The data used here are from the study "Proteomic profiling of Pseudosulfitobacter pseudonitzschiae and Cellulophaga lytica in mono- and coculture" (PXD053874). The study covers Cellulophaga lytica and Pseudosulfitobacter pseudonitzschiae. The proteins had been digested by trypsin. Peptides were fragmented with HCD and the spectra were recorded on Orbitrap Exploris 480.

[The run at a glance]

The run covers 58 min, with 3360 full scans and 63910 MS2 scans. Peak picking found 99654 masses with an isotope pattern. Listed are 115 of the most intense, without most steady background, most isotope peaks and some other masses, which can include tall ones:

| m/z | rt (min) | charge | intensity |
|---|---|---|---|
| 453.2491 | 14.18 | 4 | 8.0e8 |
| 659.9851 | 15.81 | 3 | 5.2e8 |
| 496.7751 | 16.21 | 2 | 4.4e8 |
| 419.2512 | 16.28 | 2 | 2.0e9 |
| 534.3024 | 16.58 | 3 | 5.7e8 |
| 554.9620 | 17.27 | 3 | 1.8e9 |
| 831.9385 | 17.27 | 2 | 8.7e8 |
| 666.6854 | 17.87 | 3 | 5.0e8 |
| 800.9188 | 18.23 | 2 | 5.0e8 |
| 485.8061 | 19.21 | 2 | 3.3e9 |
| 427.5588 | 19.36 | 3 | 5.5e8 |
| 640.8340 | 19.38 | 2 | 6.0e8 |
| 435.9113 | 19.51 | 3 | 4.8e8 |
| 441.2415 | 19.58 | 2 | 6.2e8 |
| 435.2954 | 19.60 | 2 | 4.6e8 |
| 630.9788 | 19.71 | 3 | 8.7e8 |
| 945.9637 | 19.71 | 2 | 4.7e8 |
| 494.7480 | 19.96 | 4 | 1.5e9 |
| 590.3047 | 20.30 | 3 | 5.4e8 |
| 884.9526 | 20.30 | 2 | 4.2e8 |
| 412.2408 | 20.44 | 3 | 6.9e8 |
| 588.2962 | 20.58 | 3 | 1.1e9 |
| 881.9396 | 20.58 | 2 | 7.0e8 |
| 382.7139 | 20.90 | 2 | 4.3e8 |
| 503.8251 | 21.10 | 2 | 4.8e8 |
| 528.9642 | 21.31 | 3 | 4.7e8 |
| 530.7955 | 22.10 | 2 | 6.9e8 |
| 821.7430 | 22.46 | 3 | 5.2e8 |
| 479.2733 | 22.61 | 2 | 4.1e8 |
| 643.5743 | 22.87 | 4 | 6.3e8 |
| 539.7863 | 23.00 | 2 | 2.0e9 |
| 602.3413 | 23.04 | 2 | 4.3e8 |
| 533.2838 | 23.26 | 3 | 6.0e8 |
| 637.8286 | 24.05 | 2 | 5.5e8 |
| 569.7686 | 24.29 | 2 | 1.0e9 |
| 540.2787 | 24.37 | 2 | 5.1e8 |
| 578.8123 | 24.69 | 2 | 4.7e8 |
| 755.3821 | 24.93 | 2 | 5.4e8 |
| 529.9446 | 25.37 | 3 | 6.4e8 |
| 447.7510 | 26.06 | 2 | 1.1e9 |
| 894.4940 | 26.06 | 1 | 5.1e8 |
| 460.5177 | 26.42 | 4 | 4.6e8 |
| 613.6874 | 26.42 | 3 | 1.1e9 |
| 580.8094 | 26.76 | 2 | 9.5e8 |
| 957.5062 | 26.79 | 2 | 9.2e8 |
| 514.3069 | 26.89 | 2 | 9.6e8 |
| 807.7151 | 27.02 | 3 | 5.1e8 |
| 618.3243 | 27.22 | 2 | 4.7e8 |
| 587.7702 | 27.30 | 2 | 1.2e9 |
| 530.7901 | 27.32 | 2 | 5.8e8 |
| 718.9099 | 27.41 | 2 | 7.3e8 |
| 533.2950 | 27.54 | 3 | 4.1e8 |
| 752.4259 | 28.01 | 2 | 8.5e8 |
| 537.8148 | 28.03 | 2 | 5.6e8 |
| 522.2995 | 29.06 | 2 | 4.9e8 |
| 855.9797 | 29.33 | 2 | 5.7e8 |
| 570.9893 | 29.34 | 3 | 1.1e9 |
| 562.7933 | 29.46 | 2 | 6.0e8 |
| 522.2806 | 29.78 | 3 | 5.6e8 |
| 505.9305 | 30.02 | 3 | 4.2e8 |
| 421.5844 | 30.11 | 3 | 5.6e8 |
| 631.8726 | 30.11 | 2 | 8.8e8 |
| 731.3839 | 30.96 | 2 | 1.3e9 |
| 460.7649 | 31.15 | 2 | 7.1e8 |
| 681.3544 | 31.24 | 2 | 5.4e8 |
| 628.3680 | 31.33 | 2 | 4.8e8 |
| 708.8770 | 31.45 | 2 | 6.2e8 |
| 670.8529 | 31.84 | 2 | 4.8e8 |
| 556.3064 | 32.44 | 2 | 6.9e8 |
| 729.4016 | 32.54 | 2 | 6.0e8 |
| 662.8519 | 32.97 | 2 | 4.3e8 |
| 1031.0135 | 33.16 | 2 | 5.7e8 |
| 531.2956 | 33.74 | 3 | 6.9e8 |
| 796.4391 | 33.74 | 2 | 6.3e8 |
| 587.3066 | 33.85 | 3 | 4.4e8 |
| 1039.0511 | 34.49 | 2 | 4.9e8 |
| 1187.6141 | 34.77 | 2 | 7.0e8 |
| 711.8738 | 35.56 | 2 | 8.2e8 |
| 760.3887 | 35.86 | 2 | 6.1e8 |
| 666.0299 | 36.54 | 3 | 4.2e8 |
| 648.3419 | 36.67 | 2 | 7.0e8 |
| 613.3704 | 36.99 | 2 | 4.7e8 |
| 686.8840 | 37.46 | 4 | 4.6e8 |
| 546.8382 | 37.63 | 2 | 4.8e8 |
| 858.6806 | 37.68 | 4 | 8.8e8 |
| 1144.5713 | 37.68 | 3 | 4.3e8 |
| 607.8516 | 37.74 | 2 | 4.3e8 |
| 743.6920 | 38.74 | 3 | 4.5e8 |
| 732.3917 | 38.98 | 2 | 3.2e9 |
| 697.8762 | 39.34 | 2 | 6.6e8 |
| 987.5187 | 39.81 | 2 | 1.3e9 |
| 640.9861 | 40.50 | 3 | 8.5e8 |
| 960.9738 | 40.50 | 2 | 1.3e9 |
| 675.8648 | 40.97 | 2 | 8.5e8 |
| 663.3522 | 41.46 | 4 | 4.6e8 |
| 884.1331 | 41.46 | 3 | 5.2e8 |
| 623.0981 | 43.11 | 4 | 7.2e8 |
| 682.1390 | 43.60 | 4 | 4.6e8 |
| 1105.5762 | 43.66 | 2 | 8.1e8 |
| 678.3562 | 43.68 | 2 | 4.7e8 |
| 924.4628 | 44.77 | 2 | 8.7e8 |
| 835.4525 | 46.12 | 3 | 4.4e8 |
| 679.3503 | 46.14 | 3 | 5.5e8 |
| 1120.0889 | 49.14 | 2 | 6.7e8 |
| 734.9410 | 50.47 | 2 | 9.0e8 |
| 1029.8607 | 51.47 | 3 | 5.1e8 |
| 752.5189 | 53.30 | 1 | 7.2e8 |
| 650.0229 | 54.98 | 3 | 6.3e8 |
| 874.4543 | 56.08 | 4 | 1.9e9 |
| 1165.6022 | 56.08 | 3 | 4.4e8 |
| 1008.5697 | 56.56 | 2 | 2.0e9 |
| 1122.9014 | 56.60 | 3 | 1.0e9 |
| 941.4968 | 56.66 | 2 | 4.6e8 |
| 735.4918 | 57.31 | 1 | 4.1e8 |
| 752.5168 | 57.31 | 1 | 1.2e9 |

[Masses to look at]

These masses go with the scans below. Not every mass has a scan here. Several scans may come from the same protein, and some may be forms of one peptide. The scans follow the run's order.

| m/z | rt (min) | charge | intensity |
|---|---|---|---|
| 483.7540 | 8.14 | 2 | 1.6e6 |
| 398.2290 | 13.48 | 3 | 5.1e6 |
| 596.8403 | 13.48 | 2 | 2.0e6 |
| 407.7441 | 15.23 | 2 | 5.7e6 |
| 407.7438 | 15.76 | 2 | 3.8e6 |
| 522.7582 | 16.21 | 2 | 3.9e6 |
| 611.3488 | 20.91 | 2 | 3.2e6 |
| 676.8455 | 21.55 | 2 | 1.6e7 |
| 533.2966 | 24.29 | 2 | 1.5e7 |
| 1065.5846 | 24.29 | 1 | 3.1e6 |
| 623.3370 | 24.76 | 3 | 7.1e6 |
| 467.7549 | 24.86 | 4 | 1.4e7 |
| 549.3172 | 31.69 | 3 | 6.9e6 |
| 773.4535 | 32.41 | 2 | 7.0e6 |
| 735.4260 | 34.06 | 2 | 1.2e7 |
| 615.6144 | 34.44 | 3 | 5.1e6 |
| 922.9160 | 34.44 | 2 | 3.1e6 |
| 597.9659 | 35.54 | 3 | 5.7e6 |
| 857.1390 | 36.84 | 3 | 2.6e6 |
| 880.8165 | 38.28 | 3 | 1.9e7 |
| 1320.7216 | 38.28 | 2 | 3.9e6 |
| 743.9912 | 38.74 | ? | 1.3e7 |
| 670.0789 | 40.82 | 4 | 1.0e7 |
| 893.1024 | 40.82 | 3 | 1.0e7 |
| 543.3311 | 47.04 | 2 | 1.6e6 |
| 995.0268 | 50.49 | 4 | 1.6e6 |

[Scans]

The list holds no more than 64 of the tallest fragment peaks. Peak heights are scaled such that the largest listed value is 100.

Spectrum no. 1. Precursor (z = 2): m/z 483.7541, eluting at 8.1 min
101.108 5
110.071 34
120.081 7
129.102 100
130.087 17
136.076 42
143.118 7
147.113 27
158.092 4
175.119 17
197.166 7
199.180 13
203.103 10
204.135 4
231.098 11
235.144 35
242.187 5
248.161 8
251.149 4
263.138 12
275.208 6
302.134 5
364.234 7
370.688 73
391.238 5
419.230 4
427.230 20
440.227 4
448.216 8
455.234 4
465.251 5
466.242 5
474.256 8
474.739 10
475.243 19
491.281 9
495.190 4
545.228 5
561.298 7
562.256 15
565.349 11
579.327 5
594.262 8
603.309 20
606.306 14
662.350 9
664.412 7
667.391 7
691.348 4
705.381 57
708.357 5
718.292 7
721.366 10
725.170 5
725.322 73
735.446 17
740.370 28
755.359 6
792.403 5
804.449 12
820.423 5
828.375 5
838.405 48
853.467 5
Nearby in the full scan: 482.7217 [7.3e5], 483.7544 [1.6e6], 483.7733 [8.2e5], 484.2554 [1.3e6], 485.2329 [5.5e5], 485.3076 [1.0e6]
Peptide candidates: {"KLYNSADR": 0.99}
Assigned peaks:
a1+: 101.108
Y immonium: 136.076
y1-NH3+: 158.092
y1+: 175.119
b2+: 242.187
b4-H2O++: 251.149
y4+: 448.216
p-NH3++: 475.243
y5-NH3+: 545.228
y5+: 562.256
y6+: 725.322
y7+: 838.405
Looks chimeric with: LLHENNVK, charge 2, m/z 483.77; its peaks: y1+ 147.113, b3+ 364.234, y5+ 603.309, b6+ 721.366, y6+ 740.370

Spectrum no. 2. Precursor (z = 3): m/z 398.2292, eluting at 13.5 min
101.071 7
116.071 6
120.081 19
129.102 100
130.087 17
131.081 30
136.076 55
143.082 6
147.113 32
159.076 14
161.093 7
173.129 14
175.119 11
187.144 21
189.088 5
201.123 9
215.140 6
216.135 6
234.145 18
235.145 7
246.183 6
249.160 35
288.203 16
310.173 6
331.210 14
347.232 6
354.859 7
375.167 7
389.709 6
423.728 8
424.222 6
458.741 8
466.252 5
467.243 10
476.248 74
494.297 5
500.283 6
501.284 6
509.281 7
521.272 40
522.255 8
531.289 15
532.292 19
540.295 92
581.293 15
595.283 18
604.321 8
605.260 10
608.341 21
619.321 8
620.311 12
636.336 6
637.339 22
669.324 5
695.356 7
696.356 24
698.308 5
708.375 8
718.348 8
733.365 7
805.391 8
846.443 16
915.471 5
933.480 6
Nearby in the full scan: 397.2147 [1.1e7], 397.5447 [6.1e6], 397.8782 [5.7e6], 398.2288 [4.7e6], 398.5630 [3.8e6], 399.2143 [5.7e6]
Peptide candidates: {"IKGRFDELSK": 0.99}
Assigned peaks:
F immonium: 120.081
y1-H2O+: 129.102
y1-NH3+: 130.087
y1+: 147.113
y2-H2O+: 216.135
y2+: 234.145
y3+: 347.232
b7++: 423.728
y8-H2O++: 467.243
y8++: 476.248
y9-H2O++: 531.289
y9++: 540.295
b7+: 846.443
y8-H2O+: 933.480

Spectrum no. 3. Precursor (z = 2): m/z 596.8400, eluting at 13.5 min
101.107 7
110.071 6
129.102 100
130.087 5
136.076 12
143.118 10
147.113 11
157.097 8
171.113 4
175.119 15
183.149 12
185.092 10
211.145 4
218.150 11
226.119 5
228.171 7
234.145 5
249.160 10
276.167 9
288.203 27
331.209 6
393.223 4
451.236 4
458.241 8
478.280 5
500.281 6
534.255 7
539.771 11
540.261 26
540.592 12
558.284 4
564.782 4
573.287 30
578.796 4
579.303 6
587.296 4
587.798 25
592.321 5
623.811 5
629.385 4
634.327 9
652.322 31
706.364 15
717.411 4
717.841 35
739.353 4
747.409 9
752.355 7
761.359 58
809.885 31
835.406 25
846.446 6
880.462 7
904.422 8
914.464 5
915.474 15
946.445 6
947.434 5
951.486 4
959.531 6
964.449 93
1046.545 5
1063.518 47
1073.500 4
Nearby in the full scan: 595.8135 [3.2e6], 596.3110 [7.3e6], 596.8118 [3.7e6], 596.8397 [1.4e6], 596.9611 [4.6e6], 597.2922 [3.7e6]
The same neutral mass as scan 2, at another charge and at about the same time. Recurring here: that scan's b7+, y1+ and y2+.
Peptide candidates: {"IKGRFDELSK": 0.90}
Assigned peaks:
K immonium: 101.107
y1-H2O+: 129.102
y1-NH3+: 130.087
y1+: 147.113
y2+: 234.145
y5-H2O+: 573.287
b6+: 717.411
b7+: 846.446
y8+: 951.486
b8+: 959.531
Looks chimeric with: KVEENNFGVR, charge 2, m/z 596.31; its peaks: y1+ 175.119, b2+ 228.171, y3+ 331.209, y4+ 478.280, y5+ 592.321, y6+ 706.364, y7+ 835.406, y8+ 964.449, y9+ 1063.518

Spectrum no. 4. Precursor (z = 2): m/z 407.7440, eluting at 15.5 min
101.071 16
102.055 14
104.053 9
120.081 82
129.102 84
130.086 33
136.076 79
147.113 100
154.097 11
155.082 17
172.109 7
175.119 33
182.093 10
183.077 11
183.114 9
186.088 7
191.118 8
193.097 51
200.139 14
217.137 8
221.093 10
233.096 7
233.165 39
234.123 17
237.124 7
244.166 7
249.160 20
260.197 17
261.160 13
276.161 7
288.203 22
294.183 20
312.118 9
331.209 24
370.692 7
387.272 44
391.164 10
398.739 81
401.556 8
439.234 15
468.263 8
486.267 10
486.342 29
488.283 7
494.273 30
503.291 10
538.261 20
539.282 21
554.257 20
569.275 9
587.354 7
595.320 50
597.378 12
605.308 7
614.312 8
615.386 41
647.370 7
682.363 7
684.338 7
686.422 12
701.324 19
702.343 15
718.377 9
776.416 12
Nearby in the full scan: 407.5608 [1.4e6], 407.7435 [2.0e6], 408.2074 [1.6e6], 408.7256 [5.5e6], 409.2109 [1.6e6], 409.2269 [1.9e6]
Peptide candidates: {"QAEVVLR": 0.98}
Assigned peaks:
a1+: 101.071
E immonium: 102.055
a2+: 172.109
y1+: 175.119
b2-H2O+: 182.093
b2-NH3+: 183.077
y2+: 288.203
b3-NH3+: 312.118
y3+: 387.272
p-H2O++: 398.739
y4+: 486.342
y5-H2O+: 597.378
y5+: 615.386
y6+: 686.422

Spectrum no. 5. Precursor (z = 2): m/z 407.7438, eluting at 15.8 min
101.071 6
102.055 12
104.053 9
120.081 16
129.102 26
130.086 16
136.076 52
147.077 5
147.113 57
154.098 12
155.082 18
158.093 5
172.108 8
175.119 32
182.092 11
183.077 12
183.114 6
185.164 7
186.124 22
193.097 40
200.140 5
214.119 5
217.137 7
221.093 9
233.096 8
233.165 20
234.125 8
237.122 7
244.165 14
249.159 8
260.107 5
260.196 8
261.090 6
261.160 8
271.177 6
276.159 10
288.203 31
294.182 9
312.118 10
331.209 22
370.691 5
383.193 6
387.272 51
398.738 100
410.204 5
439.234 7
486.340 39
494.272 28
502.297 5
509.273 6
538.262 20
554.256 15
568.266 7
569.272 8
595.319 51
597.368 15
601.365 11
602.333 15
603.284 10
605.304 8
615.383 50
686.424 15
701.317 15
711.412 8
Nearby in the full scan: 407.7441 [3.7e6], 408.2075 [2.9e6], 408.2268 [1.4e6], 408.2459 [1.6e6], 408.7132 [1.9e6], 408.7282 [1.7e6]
The same precursor as scan 4 and at about the same time. Shared peaks include that scan's y1+, y2+, y3+, y4+, y5+ and y6+.
Peptide candidates: {"QAEVVLR": 0.98}
Assigned peaks:
a1+: 101.071
E immonium: 102.055
y1-NH3+: 158.093
a2+: 172.108
y1+: 175.119
b2-H2O+: 182.092
b2-NH3+: 183.077
y2-NH3+: 271.177
y2+: 288.203
b3-NH3+: 312.118
y3+: 387.272
p-H2O++: 398.738
b4-H2O+: 410.204
y4+: 486.340
b5-H2O+: 509.273
y5-H2O+: 597.368
y5+: 615.383
y6+: 686.424

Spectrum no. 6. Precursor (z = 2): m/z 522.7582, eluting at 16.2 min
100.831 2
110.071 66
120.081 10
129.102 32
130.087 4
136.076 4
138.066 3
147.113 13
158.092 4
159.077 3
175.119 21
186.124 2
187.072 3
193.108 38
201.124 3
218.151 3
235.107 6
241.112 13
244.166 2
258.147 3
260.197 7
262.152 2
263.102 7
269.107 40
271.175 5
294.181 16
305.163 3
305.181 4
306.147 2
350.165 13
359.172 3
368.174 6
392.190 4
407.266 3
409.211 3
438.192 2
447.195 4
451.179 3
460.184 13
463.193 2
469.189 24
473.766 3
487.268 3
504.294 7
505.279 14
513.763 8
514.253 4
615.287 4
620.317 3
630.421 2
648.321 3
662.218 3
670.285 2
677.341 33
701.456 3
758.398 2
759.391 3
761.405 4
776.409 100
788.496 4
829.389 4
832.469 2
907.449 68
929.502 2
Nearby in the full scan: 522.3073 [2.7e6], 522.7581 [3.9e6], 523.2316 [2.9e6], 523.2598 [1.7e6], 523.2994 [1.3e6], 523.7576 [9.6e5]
Peptide candidates: {"HMVGNMLSR": 0.99}
Assigned peaks:
H immonium: 110.071
y1-NH3+: 158.092
y1+: 175.119
int. LS: 201.124
a2+: 241.112
y2+: 262.152
b2+: 269.107
b3-H2O+: 350.165
int. NML: 359.172
b3+: 368.174
b7++: 392.190
y5+: 620.317
b6+: 670.285
y6+: 677.341
y7-H2O+: 758.398
y7-NH3+: 759.391
y7+: 776.409
y8+: 907.449

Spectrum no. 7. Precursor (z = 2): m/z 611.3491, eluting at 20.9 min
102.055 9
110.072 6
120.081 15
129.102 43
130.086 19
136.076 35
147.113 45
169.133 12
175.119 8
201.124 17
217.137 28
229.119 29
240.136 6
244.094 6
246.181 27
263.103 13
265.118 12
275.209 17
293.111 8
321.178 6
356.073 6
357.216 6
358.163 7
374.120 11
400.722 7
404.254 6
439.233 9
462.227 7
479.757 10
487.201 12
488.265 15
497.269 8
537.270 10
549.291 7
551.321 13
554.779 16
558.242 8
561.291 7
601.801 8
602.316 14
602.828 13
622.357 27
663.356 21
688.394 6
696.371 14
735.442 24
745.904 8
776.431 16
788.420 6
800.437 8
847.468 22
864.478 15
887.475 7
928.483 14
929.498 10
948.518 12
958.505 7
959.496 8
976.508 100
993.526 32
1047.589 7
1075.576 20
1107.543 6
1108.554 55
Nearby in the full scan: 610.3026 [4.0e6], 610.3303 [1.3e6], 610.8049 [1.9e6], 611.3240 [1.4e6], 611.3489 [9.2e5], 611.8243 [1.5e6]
Peptide candidates: {"RLYTEIAEVK": 0.99}
Assigned peaks:
E immonium: 102.055
y1-H2O+: 129.102
y1-NH3+: 130.086
Y immonium: 136.076
y1+: 147.113
y2+: 246.181
y3-H2O+: 357.216
b8-H2O++: 479.757
p-NH3++: 602.828
y6+: 688.394
b6+: 776.431
b7+: 847.468
a8+: 948.518
b8-H2O+: 958.505
b8+: 976.508
a9+: 1047.589
b9+: 1075.576

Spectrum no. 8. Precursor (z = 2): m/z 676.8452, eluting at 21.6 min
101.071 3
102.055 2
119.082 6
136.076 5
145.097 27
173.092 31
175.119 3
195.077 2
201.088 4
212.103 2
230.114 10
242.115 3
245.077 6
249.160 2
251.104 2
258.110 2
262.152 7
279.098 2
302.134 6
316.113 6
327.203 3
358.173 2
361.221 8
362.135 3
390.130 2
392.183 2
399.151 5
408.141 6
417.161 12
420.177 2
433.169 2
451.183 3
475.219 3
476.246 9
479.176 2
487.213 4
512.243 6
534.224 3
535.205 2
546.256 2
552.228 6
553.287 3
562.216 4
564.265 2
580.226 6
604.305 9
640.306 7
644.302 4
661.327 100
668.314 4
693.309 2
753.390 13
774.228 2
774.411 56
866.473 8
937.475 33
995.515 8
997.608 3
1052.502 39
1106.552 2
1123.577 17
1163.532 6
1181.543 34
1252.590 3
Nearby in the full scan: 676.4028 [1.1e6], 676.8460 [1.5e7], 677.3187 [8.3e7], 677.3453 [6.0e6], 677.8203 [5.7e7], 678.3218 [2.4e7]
Peptide candidates: {"TQQEILQSYSR": 0.99}
Assigned peaks:
Q immonium: 101.071
E immonium: 102.055
Y immonium: 136.076
y1+: 175.119
b2-H2O+: 212.103
b2+: 230.114
y2+: 262.152
b3+: 358.173
b4+: 487.213
y4+: 512.243
y9-H2O++: 553.287
y5+: 640.306
y6+: 753.390
y7+: 866.473
y8+: 995.515
y9-NH3+: 1106.552
y9+: 1123.577
Looks chimeric with: TAEDYLGQDVSR, charge 2, m/z 677.32; its peaks: b2+ 173.092, b3+ 302.134, y3+ 361.221, b4+ 417.161, y4+ 476.246, b5+ 580.226, y5+ 604.305, y6+ 661.327, b6+ 693.309, y7+ 774.411, y8+ 937.475, y9+ 1052.502, y10+ 1181.543

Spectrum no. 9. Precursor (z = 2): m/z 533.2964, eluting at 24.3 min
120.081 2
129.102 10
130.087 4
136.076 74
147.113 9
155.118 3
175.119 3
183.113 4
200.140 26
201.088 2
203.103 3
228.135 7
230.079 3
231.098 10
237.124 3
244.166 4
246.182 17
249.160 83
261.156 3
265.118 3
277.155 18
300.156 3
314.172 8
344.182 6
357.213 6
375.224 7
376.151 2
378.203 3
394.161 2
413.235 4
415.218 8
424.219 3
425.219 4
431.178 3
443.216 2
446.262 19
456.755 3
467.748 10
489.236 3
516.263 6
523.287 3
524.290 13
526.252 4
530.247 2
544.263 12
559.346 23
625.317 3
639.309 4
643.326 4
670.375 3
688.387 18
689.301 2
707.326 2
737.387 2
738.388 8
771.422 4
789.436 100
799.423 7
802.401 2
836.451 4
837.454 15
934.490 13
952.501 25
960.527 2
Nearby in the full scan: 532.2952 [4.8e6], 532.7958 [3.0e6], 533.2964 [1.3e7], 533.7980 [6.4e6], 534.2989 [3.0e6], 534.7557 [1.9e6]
Against scan 7, the neutral mass is about 156.11 Da lighter. The peaks in common include scan 7's y1+, y2+ and y6+.
Peptide candidates: {"LYTEIAEVK": 0.99}
Assigned peaks:
y1-H2O+: 129.102
y1-NH3+: 130.087
Y immonium: 136.076
y1+: 147.113
int. AE: 201.088
int. TE-CO: 203.103
int. TE: 231.098
int. YT-CO: 237.124
y2+: 246.182
a2+: 249.160
int. YT: 265.118
b2+: 277.155
int. AEV: 300.156
int. EIA: 314.172
int. TEI: 344.182
y3-H2O+: 357.213
y3+: 375.224
int. YTE-H2O: 376.151
b3+: 378.203
int. YTE: 394.161
int. TEIA: 415.218
int. EIAE: 443.216
y4+: 446.262
y8-H2O++: 467.748
b4-H2O+: 489.236
p-H2O++: 524.290
y5+: 559.346
y6-H2O+: 670.375
y6+: 688.387
y7-H2O+: 771.422
y7+: 789.436
b7-H2O+: 802.401
y8-H2O+: 934.490
y8+: 952.501
Looks chimeric with: NIVVDVYNK, charge 2, m/z 532.29; its peaks: b2+ 228.135, y2+ 261.156, y3+ 424.219, y4+ 523.287, y6+ 737.387, y7+ 836.451

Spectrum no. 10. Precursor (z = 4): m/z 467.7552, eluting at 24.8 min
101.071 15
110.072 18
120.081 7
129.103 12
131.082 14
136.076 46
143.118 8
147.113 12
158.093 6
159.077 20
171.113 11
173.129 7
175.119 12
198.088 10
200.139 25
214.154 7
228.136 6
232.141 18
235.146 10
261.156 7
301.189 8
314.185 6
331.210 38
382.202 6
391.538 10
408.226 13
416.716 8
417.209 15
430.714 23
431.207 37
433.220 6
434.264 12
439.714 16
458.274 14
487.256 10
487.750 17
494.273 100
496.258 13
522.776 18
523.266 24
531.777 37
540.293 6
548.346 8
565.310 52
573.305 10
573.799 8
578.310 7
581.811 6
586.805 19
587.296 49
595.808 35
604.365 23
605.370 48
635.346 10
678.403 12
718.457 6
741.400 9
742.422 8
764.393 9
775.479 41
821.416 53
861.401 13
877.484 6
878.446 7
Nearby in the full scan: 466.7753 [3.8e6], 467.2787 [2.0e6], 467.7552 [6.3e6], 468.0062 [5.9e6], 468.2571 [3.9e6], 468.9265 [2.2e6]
Peptide candidates: {"QLAHYAGHIAQIAYVGR": 0.99}
Assigned peaks:
a1+: 101.071
H immonium: 110.072
Y immonium: 136.076
y1-NH3+: 158.093
y1+: 175.119
a2+: 214.154
y2+: 232.141
y3-NH3+: 314.185
y3+: 331.210
b8-H2O++: 430.714
b8-NH3++: 431.207
b4-NH3+: 433.220
b8++: 439.714
b9-H2O++: 487.256
b9-NH3++: 487.750
y4+: 494.273
b9++: 496.258
b10-H2O++: 522.776
b10-NH3++: 523.266
b10++: 531.777
y5+: 565.310
b11-H2O++: 586.805
b11-NH3++: 587.296
b11++: 595.808
b8-NH3+: 861.401
y8+: 877.484

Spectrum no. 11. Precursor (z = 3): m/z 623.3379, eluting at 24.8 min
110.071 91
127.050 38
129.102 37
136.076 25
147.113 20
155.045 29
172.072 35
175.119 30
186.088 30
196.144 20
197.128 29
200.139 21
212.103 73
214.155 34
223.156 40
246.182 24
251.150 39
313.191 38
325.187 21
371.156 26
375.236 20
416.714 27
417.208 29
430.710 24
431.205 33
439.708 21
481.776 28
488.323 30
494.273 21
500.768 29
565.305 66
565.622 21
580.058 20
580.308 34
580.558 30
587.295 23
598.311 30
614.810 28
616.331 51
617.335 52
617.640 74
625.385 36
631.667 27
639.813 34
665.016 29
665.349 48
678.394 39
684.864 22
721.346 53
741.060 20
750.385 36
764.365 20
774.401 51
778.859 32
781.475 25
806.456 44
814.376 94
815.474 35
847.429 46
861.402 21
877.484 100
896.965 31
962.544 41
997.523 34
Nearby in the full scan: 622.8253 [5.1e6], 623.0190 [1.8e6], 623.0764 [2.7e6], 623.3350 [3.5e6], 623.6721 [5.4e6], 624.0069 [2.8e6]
Same neutral mass as scan 10, in a different charge state and at about the same time. Shared peaks include scan 10's b8++, y1+, y4+, y5+ and y8+.
Peptide candidates: {"QLAHYAGHIAQIAYVGR": 0.99}
Assigned peaks:
H immonium: 110.071
Y immonium: 136.076
y1+: 175.119
a2+: 214.155
b3+: 313.191
b8-H2O++: 430.710
b8-NH3++: 431.205
b8++: 439.708
y4+: 494.273
y5+: 565.305
b11-NH3++: 587.295
p-H2O+++: 617.335
y6+: 678.394
y7+: 806.456
b16++: 847.429
b8-NH3+: 861.402
y8+: 877.484

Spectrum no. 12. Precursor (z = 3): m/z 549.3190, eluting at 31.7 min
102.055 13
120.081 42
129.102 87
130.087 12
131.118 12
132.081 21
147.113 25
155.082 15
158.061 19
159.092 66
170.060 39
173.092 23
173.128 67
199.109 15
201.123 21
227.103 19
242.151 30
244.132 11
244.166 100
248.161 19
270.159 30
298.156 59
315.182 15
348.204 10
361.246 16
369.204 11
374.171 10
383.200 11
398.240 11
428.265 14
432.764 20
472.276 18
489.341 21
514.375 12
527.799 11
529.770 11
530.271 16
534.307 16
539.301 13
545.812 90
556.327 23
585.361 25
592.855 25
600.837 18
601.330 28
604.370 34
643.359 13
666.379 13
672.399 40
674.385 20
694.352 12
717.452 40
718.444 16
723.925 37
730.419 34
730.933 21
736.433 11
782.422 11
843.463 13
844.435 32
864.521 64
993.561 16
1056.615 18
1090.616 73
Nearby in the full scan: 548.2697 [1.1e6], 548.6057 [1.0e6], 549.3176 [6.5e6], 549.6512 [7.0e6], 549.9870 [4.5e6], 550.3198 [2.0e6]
Peptide candidates: {"WKLQPEFLDKITK": 0.99}
Assigned peaks:
E immonium: 102.055
F immonium: 120.081
y1-H2O+: 129.102
y1-NH3+: 130.087
y1+: 147.113
W immonium: 159.092
int. PE-CO: 199.109
int. PE: 227.103
int. LQ: 242.151
int. DK: 244.132
y2+: 248.161
b2-NH3+: 298.156
b2+: 315.182
y3+: 361.246
int. PEF: 374.171
b6-NH3++: 383.200
b3+: 428.265
y7++: 432.764
y4+: 489.341
b4-NH3+: 539.301
y9++: 545.812
b4+: 556.327
y10-H2O++: 600.837
y10-NH3++: 601.330
y5+: 604.370
y11++: 666.379
y6+: 717.452
b6+: 782.422
y7+: 864.521
y8+: 993.561
y9+: 1090.616

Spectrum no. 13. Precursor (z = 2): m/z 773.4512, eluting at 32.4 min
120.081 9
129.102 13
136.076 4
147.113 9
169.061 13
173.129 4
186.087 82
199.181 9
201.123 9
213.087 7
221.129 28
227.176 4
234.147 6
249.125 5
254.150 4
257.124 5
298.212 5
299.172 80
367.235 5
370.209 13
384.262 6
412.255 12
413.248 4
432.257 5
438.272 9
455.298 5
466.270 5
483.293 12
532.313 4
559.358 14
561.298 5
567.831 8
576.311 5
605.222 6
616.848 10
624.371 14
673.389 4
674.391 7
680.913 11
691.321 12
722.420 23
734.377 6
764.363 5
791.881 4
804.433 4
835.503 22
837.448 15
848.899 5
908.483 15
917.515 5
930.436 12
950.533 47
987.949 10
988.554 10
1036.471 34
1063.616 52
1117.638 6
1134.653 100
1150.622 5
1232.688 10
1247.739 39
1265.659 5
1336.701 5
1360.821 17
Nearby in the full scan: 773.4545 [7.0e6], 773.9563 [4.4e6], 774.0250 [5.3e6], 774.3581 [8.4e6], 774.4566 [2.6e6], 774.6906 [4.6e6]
Peptide candidates: {"GQLIALDIYGNKLK": 0.90}
Assigned peaks:
y1-H2O+: 129.102
Y immonium: 136.076
y1+: 147.113
b2-NH3+: 169.061
b2+: 186.087
int. LI-CO: 199.181
int. LI: 227.176
int. LIA: 298.212
b3+: 299.172
a4+: 384.262
b4+: 412.255
a5+: 455.298
b5-NH3+: 466.270
b5+: 483.293
y9++: 532.313
y5+: 559.358
y10++: 567.831
y11++: 624.371
y12++: 680.913
y6+: 722.420
y7+: 835.503
y8+: 950.533
y9+: 1063.616
y10+: 1134.653
y11+: 1247.739
y12+: 1360.821
Looks chimeric with: TFPDYNDMADNKAYLESVAR, charge 3, m/z 774.02; its peaks: b2+ 249.125, y4+ 432.257, y5+ 561.298, y7+ 837.448, y8+ 908.483, y10+ 1150.622

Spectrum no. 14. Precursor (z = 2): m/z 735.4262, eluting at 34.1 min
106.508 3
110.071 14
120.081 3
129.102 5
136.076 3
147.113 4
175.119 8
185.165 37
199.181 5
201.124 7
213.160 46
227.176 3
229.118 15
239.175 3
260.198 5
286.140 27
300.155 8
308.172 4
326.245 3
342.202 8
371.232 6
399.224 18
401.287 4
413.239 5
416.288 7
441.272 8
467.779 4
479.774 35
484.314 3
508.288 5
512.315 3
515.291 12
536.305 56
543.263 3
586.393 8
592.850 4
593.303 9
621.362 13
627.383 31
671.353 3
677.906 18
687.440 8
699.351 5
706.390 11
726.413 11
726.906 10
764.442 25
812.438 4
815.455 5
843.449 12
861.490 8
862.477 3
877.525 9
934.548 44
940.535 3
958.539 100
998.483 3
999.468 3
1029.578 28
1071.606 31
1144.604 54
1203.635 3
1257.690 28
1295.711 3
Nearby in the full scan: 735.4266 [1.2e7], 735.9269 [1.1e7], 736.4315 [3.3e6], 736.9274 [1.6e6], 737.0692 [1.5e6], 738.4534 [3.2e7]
Peptide candidates: {"VLIDAPC[+71.0371]TGLGVLK": 0.90}
Assigned peaks:
y1-H2O+: 129.102
y1+: 147.113
a2+: 185.165
int. LI-CO: 199.181
int. ID-CO: 201.124
b2+: 213.160
int. LI: 227.176
int. ID: 229.118
y2+: 260.198
int. IDA: 300.155
b3+: 326.245
int. LID: 342.202
int. LIDA: 413.239
y4+: 416.288
b4+: 441.272
y9++: 479.774
y10++: 515.291
int. PC[+71.0371]TGL: 543.263
y6+: 586.393
y7+: 687.440
p-H2O++: 726.413
p-NH3++: 726.906
y8+: 861.490
y9-H2O+: 940.535
y9+: 958.539
y10+: 1029.578
y11+: 1144.604
y12+: 1257.690

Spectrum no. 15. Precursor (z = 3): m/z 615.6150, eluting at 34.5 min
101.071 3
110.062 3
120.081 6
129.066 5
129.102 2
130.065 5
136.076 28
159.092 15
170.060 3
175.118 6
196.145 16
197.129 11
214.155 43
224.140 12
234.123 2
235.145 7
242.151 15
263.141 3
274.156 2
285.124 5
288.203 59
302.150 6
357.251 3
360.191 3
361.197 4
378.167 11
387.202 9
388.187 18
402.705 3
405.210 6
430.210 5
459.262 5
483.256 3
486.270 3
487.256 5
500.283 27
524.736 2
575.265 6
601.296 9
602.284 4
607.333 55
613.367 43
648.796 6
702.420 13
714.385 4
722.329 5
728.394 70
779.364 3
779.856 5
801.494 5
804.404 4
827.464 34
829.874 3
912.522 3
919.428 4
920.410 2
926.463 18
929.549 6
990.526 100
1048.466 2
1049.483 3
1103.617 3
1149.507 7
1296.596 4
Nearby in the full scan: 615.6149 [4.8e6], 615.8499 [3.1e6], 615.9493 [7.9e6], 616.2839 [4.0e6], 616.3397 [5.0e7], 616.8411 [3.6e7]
Peptide candidates: {"WTNFFTEDGEKEWR": 0.90}
Assigned peaks:
F immonium: 120.081
W immonium: 159.092
y1+: 175.118
y2+: 361.197
y6++: 402.705
y8++: 524.736
y9++: 575.265
y10++: 648.796
y11++: 722.329
y12++: 779.364
y6+: 804.404
y13++: 829.874
y7+: 919.428
y8+: 1048.466
y9+: 1149.507
y10+: 1296.596
Looks chimeric with: QIYVDLPDIR, charge 2, m/z 616.34; its peaks: b2+ 242.151, y2+ 288.203, b3+ 405.210, y4+ 500.283, y5+ 613.367, y6+ 728.394, y7+ 827.464, y8+ 990.526

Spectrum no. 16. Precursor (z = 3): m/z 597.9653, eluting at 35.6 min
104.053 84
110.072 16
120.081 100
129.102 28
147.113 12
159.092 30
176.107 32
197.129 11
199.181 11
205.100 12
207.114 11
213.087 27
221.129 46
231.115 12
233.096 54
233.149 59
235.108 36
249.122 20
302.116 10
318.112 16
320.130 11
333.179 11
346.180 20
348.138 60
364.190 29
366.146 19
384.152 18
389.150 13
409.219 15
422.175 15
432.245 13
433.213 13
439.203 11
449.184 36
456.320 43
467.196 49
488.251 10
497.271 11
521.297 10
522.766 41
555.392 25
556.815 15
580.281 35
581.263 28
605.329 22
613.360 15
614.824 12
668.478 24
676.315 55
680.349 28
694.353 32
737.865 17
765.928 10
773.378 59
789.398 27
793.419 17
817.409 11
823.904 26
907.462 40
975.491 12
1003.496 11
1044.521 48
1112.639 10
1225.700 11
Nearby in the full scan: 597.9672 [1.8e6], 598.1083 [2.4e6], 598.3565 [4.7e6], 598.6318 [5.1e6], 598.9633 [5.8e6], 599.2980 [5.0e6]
Peptide candidates: {"FKESIPDWIDEVGEK": 0.99}
Assigned peaks:
F immonium: 120.081
y1-H2O+: 129.102
y1+: 147.113
W immonium: 159.092
y3+: 333.179
y4+: 432.245
y8++: 488.251
b5+: 605.329
y6+: 676.315
y12++: 694.353
y7+: 789.398
b7+: 817.409
y8+: 975.491
b8+: 1003.496

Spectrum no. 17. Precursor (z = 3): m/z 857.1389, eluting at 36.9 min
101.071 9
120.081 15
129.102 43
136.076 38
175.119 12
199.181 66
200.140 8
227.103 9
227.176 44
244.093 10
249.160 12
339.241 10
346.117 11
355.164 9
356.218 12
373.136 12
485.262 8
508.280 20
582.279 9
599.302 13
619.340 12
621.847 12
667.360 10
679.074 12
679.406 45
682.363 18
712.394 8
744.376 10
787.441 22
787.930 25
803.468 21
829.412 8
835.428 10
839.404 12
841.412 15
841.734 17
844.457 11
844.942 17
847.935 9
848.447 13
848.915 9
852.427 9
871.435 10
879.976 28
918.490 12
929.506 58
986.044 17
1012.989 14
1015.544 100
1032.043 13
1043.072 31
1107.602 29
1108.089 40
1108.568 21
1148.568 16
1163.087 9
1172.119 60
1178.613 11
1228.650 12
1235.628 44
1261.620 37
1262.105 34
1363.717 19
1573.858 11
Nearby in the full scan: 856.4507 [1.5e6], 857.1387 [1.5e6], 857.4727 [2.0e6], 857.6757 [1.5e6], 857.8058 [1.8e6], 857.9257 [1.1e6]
Peptide candidates: {"LLEENIVANPIKGYPDALTLTER": 0.99}
Assigned peaks:
Y immonium: 136.076
y1+: 175.119
a2+: 199.181
b2+: 227.176
int. EN: 244.093
int. PIK: 339.241
b3+: 356.218
int. EEN: 373.136
b4+: 485.262
y9++: 508.280
b5-NH3+: 582.279
b5+: 599.302
y5+: 619.340
y12++: 682.363
b6+: 712.394
y14++: 787.441
y7+: 803.468
y15++: 844.457
y16++: 879.976
y8+: 918.490
y17++: 929.506
y18++: 986.044
y9+: 1015.544
y19++: 1043.072
y20++: 1107.602
y21-H2O++: 1163.087
y21++: 1172.119
y10+: 1178.613
y22++: 1228.650
y11+: 1235.628
y12+: 1363.717
y14+: 1573.858

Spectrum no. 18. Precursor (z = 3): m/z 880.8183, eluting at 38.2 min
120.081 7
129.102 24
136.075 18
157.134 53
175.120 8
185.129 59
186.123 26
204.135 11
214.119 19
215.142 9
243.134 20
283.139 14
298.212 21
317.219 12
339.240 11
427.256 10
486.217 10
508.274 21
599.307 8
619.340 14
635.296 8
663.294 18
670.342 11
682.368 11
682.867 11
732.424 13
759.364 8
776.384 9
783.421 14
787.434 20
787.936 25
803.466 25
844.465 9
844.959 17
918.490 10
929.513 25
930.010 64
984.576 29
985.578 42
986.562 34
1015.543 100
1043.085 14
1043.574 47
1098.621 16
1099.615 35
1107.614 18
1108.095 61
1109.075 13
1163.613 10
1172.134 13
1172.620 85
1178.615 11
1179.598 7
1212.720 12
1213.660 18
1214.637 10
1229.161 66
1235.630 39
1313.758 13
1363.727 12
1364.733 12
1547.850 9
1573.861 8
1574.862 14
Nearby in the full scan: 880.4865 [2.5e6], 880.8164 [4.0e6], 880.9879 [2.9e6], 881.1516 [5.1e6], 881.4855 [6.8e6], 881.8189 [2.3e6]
Against scan 17, the neutral mass is about 71.04 Da heavier. The peaks in common include scan 17's y12+, y12++, y14+, y14++, y15++, y17++, y19++ and y21++. Shifted by that mass: that scan's b2+ to 298.212 (b3+ here), b3+ to 427.256 (b4+ here), b5+ to 670.342 (b6+ here), b6+ to 783.421 (b7+ here).
Peptide candidates: {"ALLEENIVANPIKGYPDALTLTER": 0.99}
Assigned peaks:
Y immonium: 136.075
a2+: 157.134
y1+: 175.120
b2+: 185.129
int. ANP: 283.139
b3+: 298.212
int. PIK: 339.240
b4+: 427.256
int. LEEN: 486.217
y9++: 508.274
y5+: 619.340
b6+: 670.342
y12++: 682.368
y12++ isotope: 682.867
y6+: 732.424
b7+: 783.421
y14++: 787.434
y14++ isotope: 787.936
y7+: 803.466
y15++: 844.465
y8+: 918.490
y17++: 929.513
y9+: 1015.543
y19++: 1043.085
y21-NH3++: 1163.613
y21++: 1172.134
y10+: 1178.615
y11+: 1235.630
y12+: 1363.727
y12+ isotope: 1364.733
y14+: 1573.861
y14+ isotope: 1574.862

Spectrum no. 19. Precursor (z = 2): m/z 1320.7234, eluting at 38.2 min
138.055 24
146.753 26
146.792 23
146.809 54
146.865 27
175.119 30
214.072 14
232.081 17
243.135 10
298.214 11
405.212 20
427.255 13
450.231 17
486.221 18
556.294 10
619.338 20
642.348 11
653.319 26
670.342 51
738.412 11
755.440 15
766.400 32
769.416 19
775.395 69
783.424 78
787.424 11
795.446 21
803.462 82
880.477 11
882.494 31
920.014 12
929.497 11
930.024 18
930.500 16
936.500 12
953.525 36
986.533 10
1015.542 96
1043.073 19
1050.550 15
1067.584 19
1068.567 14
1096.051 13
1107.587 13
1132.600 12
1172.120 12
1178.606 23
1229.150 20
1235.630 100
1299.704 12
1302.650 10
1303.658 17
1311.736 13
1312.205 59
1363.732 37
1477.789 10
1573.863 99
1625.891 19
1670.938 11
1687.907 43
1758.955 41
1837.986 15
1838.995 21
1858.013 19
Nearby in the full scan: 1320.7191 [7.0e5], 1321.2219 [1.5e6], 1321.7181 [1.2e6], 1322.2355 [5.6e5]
The same neutral mass as scan 18, at another charge and at about the same time. Shared peaks include that scan's y10+, y11+, y12+, y14+, y14++, y17++, y19++ and y21++.
Peptide candidates: {"ALLEENIVANPIKGYPDALTLTER": 0.99}
Assigned peaks:
y1+: 175.119
int. LE: 243.135
b3+: 298.214
y3+: 405.212
b4+: 427.255
int. LEEN: 486.221
b5+: 556.294
y5+: 619.338
a6+: 642.348
b6-NH3+: 653.319
b6+: 670.342
b7-NH3+: 766.400
b7+: 783.424
y14++: 787.424
y7+: 803.462
b8+: 882.494
y17++: 929.497
b9-NH3+: 936.500
b9+: 953.525
y9+: 1015.542
y19++: 1043.073
b10-NH3+: 1050.550
b10+: 1067.584
y20++: 1107.587
y21++: 1172.120
y10+: 1178.606
y11+: 1235.630
p-NH3++: 1312.205
y12+: 1363.732
y14+: 1573.863
b15+: 1625.891
y15+: 1687.907
y16+: 1758.955
b17+: 1837.986
b17+ isotope: 1838.995
y17+: 1858.013

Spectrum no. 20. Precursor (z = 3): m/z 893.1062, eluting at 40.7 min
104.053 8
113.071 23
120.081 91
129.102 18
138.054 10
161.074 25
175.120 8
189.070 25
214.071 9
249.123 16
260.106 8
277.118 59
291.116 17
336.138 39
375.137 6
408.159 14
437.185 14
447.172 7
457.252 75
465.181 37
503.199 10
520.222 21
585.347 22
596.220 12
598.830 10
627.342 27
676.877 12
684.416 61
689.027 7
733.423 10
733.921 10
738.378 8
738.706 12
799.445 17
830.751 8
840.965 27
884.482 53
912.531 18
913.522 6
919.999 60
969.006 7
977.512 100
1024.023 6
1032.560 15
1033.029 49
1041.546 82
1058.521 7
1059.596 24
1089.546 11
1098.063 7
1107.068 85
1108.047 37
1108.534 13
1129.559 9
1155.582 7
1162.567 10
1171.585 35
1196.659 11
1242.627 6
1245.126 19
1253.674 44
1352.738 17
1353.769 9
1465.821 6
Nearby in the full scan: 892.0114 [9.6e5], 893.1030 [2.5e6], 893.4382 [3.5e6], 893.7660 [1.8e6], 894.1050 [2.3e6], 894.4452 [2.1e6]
Peptide candidates: {"GMFEMQDASSQLVGHFLDVKPGQR": 0.99}
Assigned peaks:
M immonium: 104.053
F immonium: 120.081
a2+: 161.074
y1+: 175.120
b2+: 189.070
int. FE-CO: 249.123
int. MQ: 260.106
int. FE: 277.118
b3+: 336.138
int. MQD: 375.137
int. MFE: 408.159
a4+: 437.185
b4-H2O+: 447.172
y4+: 457.252
b4+: 465.181
y5+: 585.347
b5+: 596.220
y10++: 598.830
y11++: 627.342
y12++: 676.877
y6+: 684.416
y13++: 733.423
y13++ isotope: 733.921
y7+: 799.445
y15++: 840.965
y16++: 884.482
y8+: 912.531
y17++: 919.999
y18-NH3++: 969.006
y18++: 977.512
y19-NH3++: 1033.029
y19++: 1041.546
y9+: 1059.596
y20-H2O++: 1098.063
y20++: 1107.068
y21-H2O++: 1162.567
y21++: 1171.585
y10+: 1196.659
y22++: 1245.126
y11+: 1253.674
y12+: 1352.738
y13+: 1465.821

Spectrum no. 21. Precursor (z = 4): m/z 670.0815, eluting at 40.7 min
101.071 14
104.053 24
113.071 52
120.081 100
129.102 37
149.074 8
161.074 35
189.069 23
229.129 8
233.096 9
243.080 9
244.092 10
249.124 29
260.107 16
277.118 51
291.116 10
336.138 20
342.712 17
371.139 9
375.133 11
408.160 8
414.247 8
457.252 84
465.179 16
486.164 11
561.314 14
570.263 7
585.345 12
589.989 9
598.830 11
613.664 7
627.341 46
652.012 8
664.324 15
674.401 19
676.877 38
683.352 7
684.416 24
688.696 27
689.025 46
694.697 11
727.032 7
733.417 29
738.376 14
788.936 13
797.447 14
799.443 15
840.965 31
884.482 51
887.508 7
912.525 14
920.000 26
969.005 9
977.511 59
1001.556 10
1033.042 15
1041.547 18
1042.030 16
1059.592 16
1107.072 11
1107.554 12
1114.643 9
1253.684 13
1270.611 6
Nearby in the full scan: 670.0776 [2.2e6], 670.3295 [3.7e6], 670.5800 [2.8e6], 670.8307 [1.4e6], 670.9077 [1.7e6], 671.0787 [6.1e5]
The same neutral mass as scan 20, in a different charge state and at about the same time. Shared peaks include that scan's y11++, y12++, y13++, y15++, y16++, y17++, y18++ and y19++.
Peptide candidates: {"GMFEMQDASSQLVGHFLDVKPGQR": 0.99}
Assigned peaks:
Q immonium: 101.071
M immonium: 104.053
F immonium: 120.081
a2+: 161.074
b2+: 189.069
y4++: 229.129
int. QD: 244.092
int. FE-CO: 249.124
int. MQ: 260.107
int. FE: 277.118
b3+: 336.138
y6++: 342.712
int. MQD: 375.133
int. MFE: 408.160
y4+: 457.252
b4+: 465.179
y5+: 585.345
y16+++: 589.989
y10++: 598.830
y17+++: 613.664
y11++: 627.341
y18+++: 652.012
y12++: 676.877
y6+: 684.416
y19+++: 694.697
y13++: 733.417
y20+++: 738.376
y14-NH3++: 788.936
y14++: 797.447
y7+: 799.443
y15++: 840.965
y16++: 884.482
y8+: 912.525
y17++: 920.000
y18-NH3++: 969.005
y18++: 977.511
y19++: 1041.547
y9+: 1059.592
y11+: 1253.684

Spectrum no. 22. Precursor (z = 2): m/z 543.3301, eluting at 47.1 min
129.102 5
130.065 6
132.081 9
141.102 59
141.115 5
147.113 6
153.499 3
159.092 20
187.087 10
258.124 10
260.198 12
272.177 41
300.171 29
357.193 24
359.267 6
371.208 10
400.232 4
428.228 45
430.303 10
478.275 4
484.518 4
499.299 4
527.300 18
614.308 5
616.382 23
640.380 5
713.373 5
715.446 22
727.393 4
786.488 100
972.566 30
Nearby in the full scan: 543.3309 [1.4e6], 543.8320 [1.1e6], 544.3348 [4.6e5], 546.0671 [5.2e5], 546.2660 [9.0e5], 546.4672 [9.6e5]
Peptide candidates: {"IWAVWAVLK": 0.99}
Assigned peaks:
y1-H2O+: 129.102
y1+: 147.113
W immonium: 159.092
int. WA: 258.124
y2+: 260.198
a2+: 272.177
b2+: 300.171
int. WAV: 357.193
y3+: 359.267
b3+: 371.208
int. AVWA: 428.228
y4+: 430.303
y8-NH3++: 478.275
y5+: 616.382
y6+: 715.446
b6+: 727.393
y7+: 786.488
y8+: 972.566

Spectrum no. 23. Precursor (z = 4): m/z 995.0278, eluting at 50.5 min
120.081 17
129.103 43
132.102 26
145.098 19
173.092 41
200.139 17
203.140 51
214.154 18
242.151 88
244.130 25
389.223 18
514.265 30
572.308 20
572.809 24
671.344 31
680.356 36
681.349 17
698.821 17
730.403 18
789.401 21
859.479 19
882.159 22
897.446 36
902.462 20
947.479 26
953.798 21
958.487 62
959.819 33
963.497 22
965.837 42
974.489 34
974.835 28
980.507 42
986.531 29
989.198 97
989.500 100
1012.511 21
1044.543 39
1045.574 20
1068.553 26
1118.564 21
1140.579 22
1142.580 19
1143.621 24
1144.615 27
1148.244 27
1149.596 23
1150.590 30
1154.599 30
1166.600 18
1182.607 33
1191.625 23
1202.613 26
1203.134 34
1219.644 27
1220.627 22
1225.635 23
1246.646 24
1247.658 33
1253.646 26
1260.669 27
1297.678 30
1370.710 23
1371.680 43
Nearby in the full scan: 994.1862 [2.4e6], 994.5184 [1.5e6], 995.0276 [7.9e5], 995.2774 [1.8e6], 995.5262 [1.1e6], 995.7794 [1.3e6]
Peptide candidates: not identified

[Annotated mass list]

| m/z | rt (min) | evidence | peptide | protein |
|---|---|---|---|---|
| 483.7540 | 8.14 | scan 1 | KLYNSADR | Fmu (Sun) domain protein (F0RIM8) |
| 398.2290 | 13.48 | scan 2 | IKGRFDELSK | Fmu (Sun) domain protein (F0RIM8) |
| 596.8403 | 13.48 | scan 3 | IKGRFDELSK | Fmu (Sun) domain protein (F0RIM8) |
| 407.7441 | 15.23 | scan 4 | QAEVVLR | Fmu (Sun) domain protein (F0RIM8) |
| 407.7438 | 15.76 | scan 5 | QAEVVLR | Fmu (Sun) domain protein (F0RIM8) |
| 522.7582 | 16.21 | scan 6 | HMVGNMLSR | DinB-like domain-containing protein (F0RGK1) |
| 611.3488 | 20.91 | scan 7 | RLYTEIAEVK | Fmu (Sun) domain protein (F0RIM8) |
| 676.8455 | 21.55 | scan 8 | TQQEILQSYSR | Fmu (Sun) domain protein (F0RIM8) |
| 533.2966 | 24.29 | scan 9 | LYTEIAEVK | Fmu (Sun) domain protein (F0RIM8) |
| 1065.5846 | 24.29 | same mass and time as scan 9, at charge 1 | LYTEIAEVK | Fmu (Sun) domain protein (F0RIM8) |
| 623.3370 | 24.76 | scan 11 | QLAHYAGHIAQIAYVGR | DinB-like domain-containing protein (F0RGK1) |
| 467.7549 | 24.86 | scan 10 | QLAHYAGHIAQIAYVGR | DinB-like domain-containing protein (F0RGK1) |
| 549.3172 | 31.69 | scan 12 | WKLQPEFLDKITK | Fmu (Sun) domain protein (F0RIM8) |
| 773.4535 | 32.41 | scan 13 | GQLIALDIYGNKLK | Fmu (Sun) domain protein (F0RIM8) |
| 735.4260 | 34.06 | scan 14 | VLIDAPC[+71.0371]TGLGVLK | Fmu (Sun) domain protein (F0RIM8) |
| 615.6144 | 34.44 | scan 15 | WTNFFTEDGEKEWR | DinB-like domain-containing protein (F0RGK1) |
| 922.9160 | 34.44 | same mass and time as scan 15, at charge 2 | WTNFFTEDGEKEWR | DinB-like domain-containing protein (F0RGK1) |
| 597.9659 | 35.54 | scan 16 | FKESIPDWIDEVGEK | Fmu (Sun) domain protein (F0RIM8) |
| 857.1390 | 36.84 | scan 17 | LLEENIVANPIKGYPDALTLTER | Fmu (Sun) domain protein (F0RIM8) |
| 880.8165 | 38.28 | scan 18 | ALLEENIVANPIKGYPDALTLTER | Fmu (Sun) domain protein (F0RIM8) |
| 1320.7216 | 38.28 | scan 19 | ALLEENIVANPIKGYPDALTLTER | Fmu (Sun) domain protein (F0RIM8) |
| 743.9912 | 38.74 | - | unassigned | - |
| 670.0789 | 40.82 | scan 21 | GMFEMQDASSQLVGHFLDVKPGQR | Fmu (Sun) domain protein (F0RIM8) |
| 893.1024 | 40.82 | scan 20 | GMFEMQDASSQLVGHFLDVKPGQR | Fmu (Sun) domain protein (F0RIM8) |
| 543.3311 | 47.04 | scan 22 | IWAVWAVLK | Fmu (Sun) domain protein (F0RIM8) |
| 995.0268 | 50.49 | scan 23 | unassigned | - |

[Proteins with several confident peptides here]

- Scans 1, 2, 3, 4, 5, 7, 8, 9, 12, 13, 14, 16, 17, 18, 19, 20, 21 and 22: 14 peptides of Fmu (Sun) domain protein (Celly_2555, F0RIM8). These scans cover residues 59-68, 79-87, 105-114, 118-132, 149-155, 169-192, 204-227, 250-263, 290-311 and 318-341 of its 403 residues.
- Scans 6, 10, 11 and 15: 3 peptides of DinB-like domain-containing protein (Celly_0191, F0RGK1). These scans cover residues 51-73 and 132-148 of its 175 residues.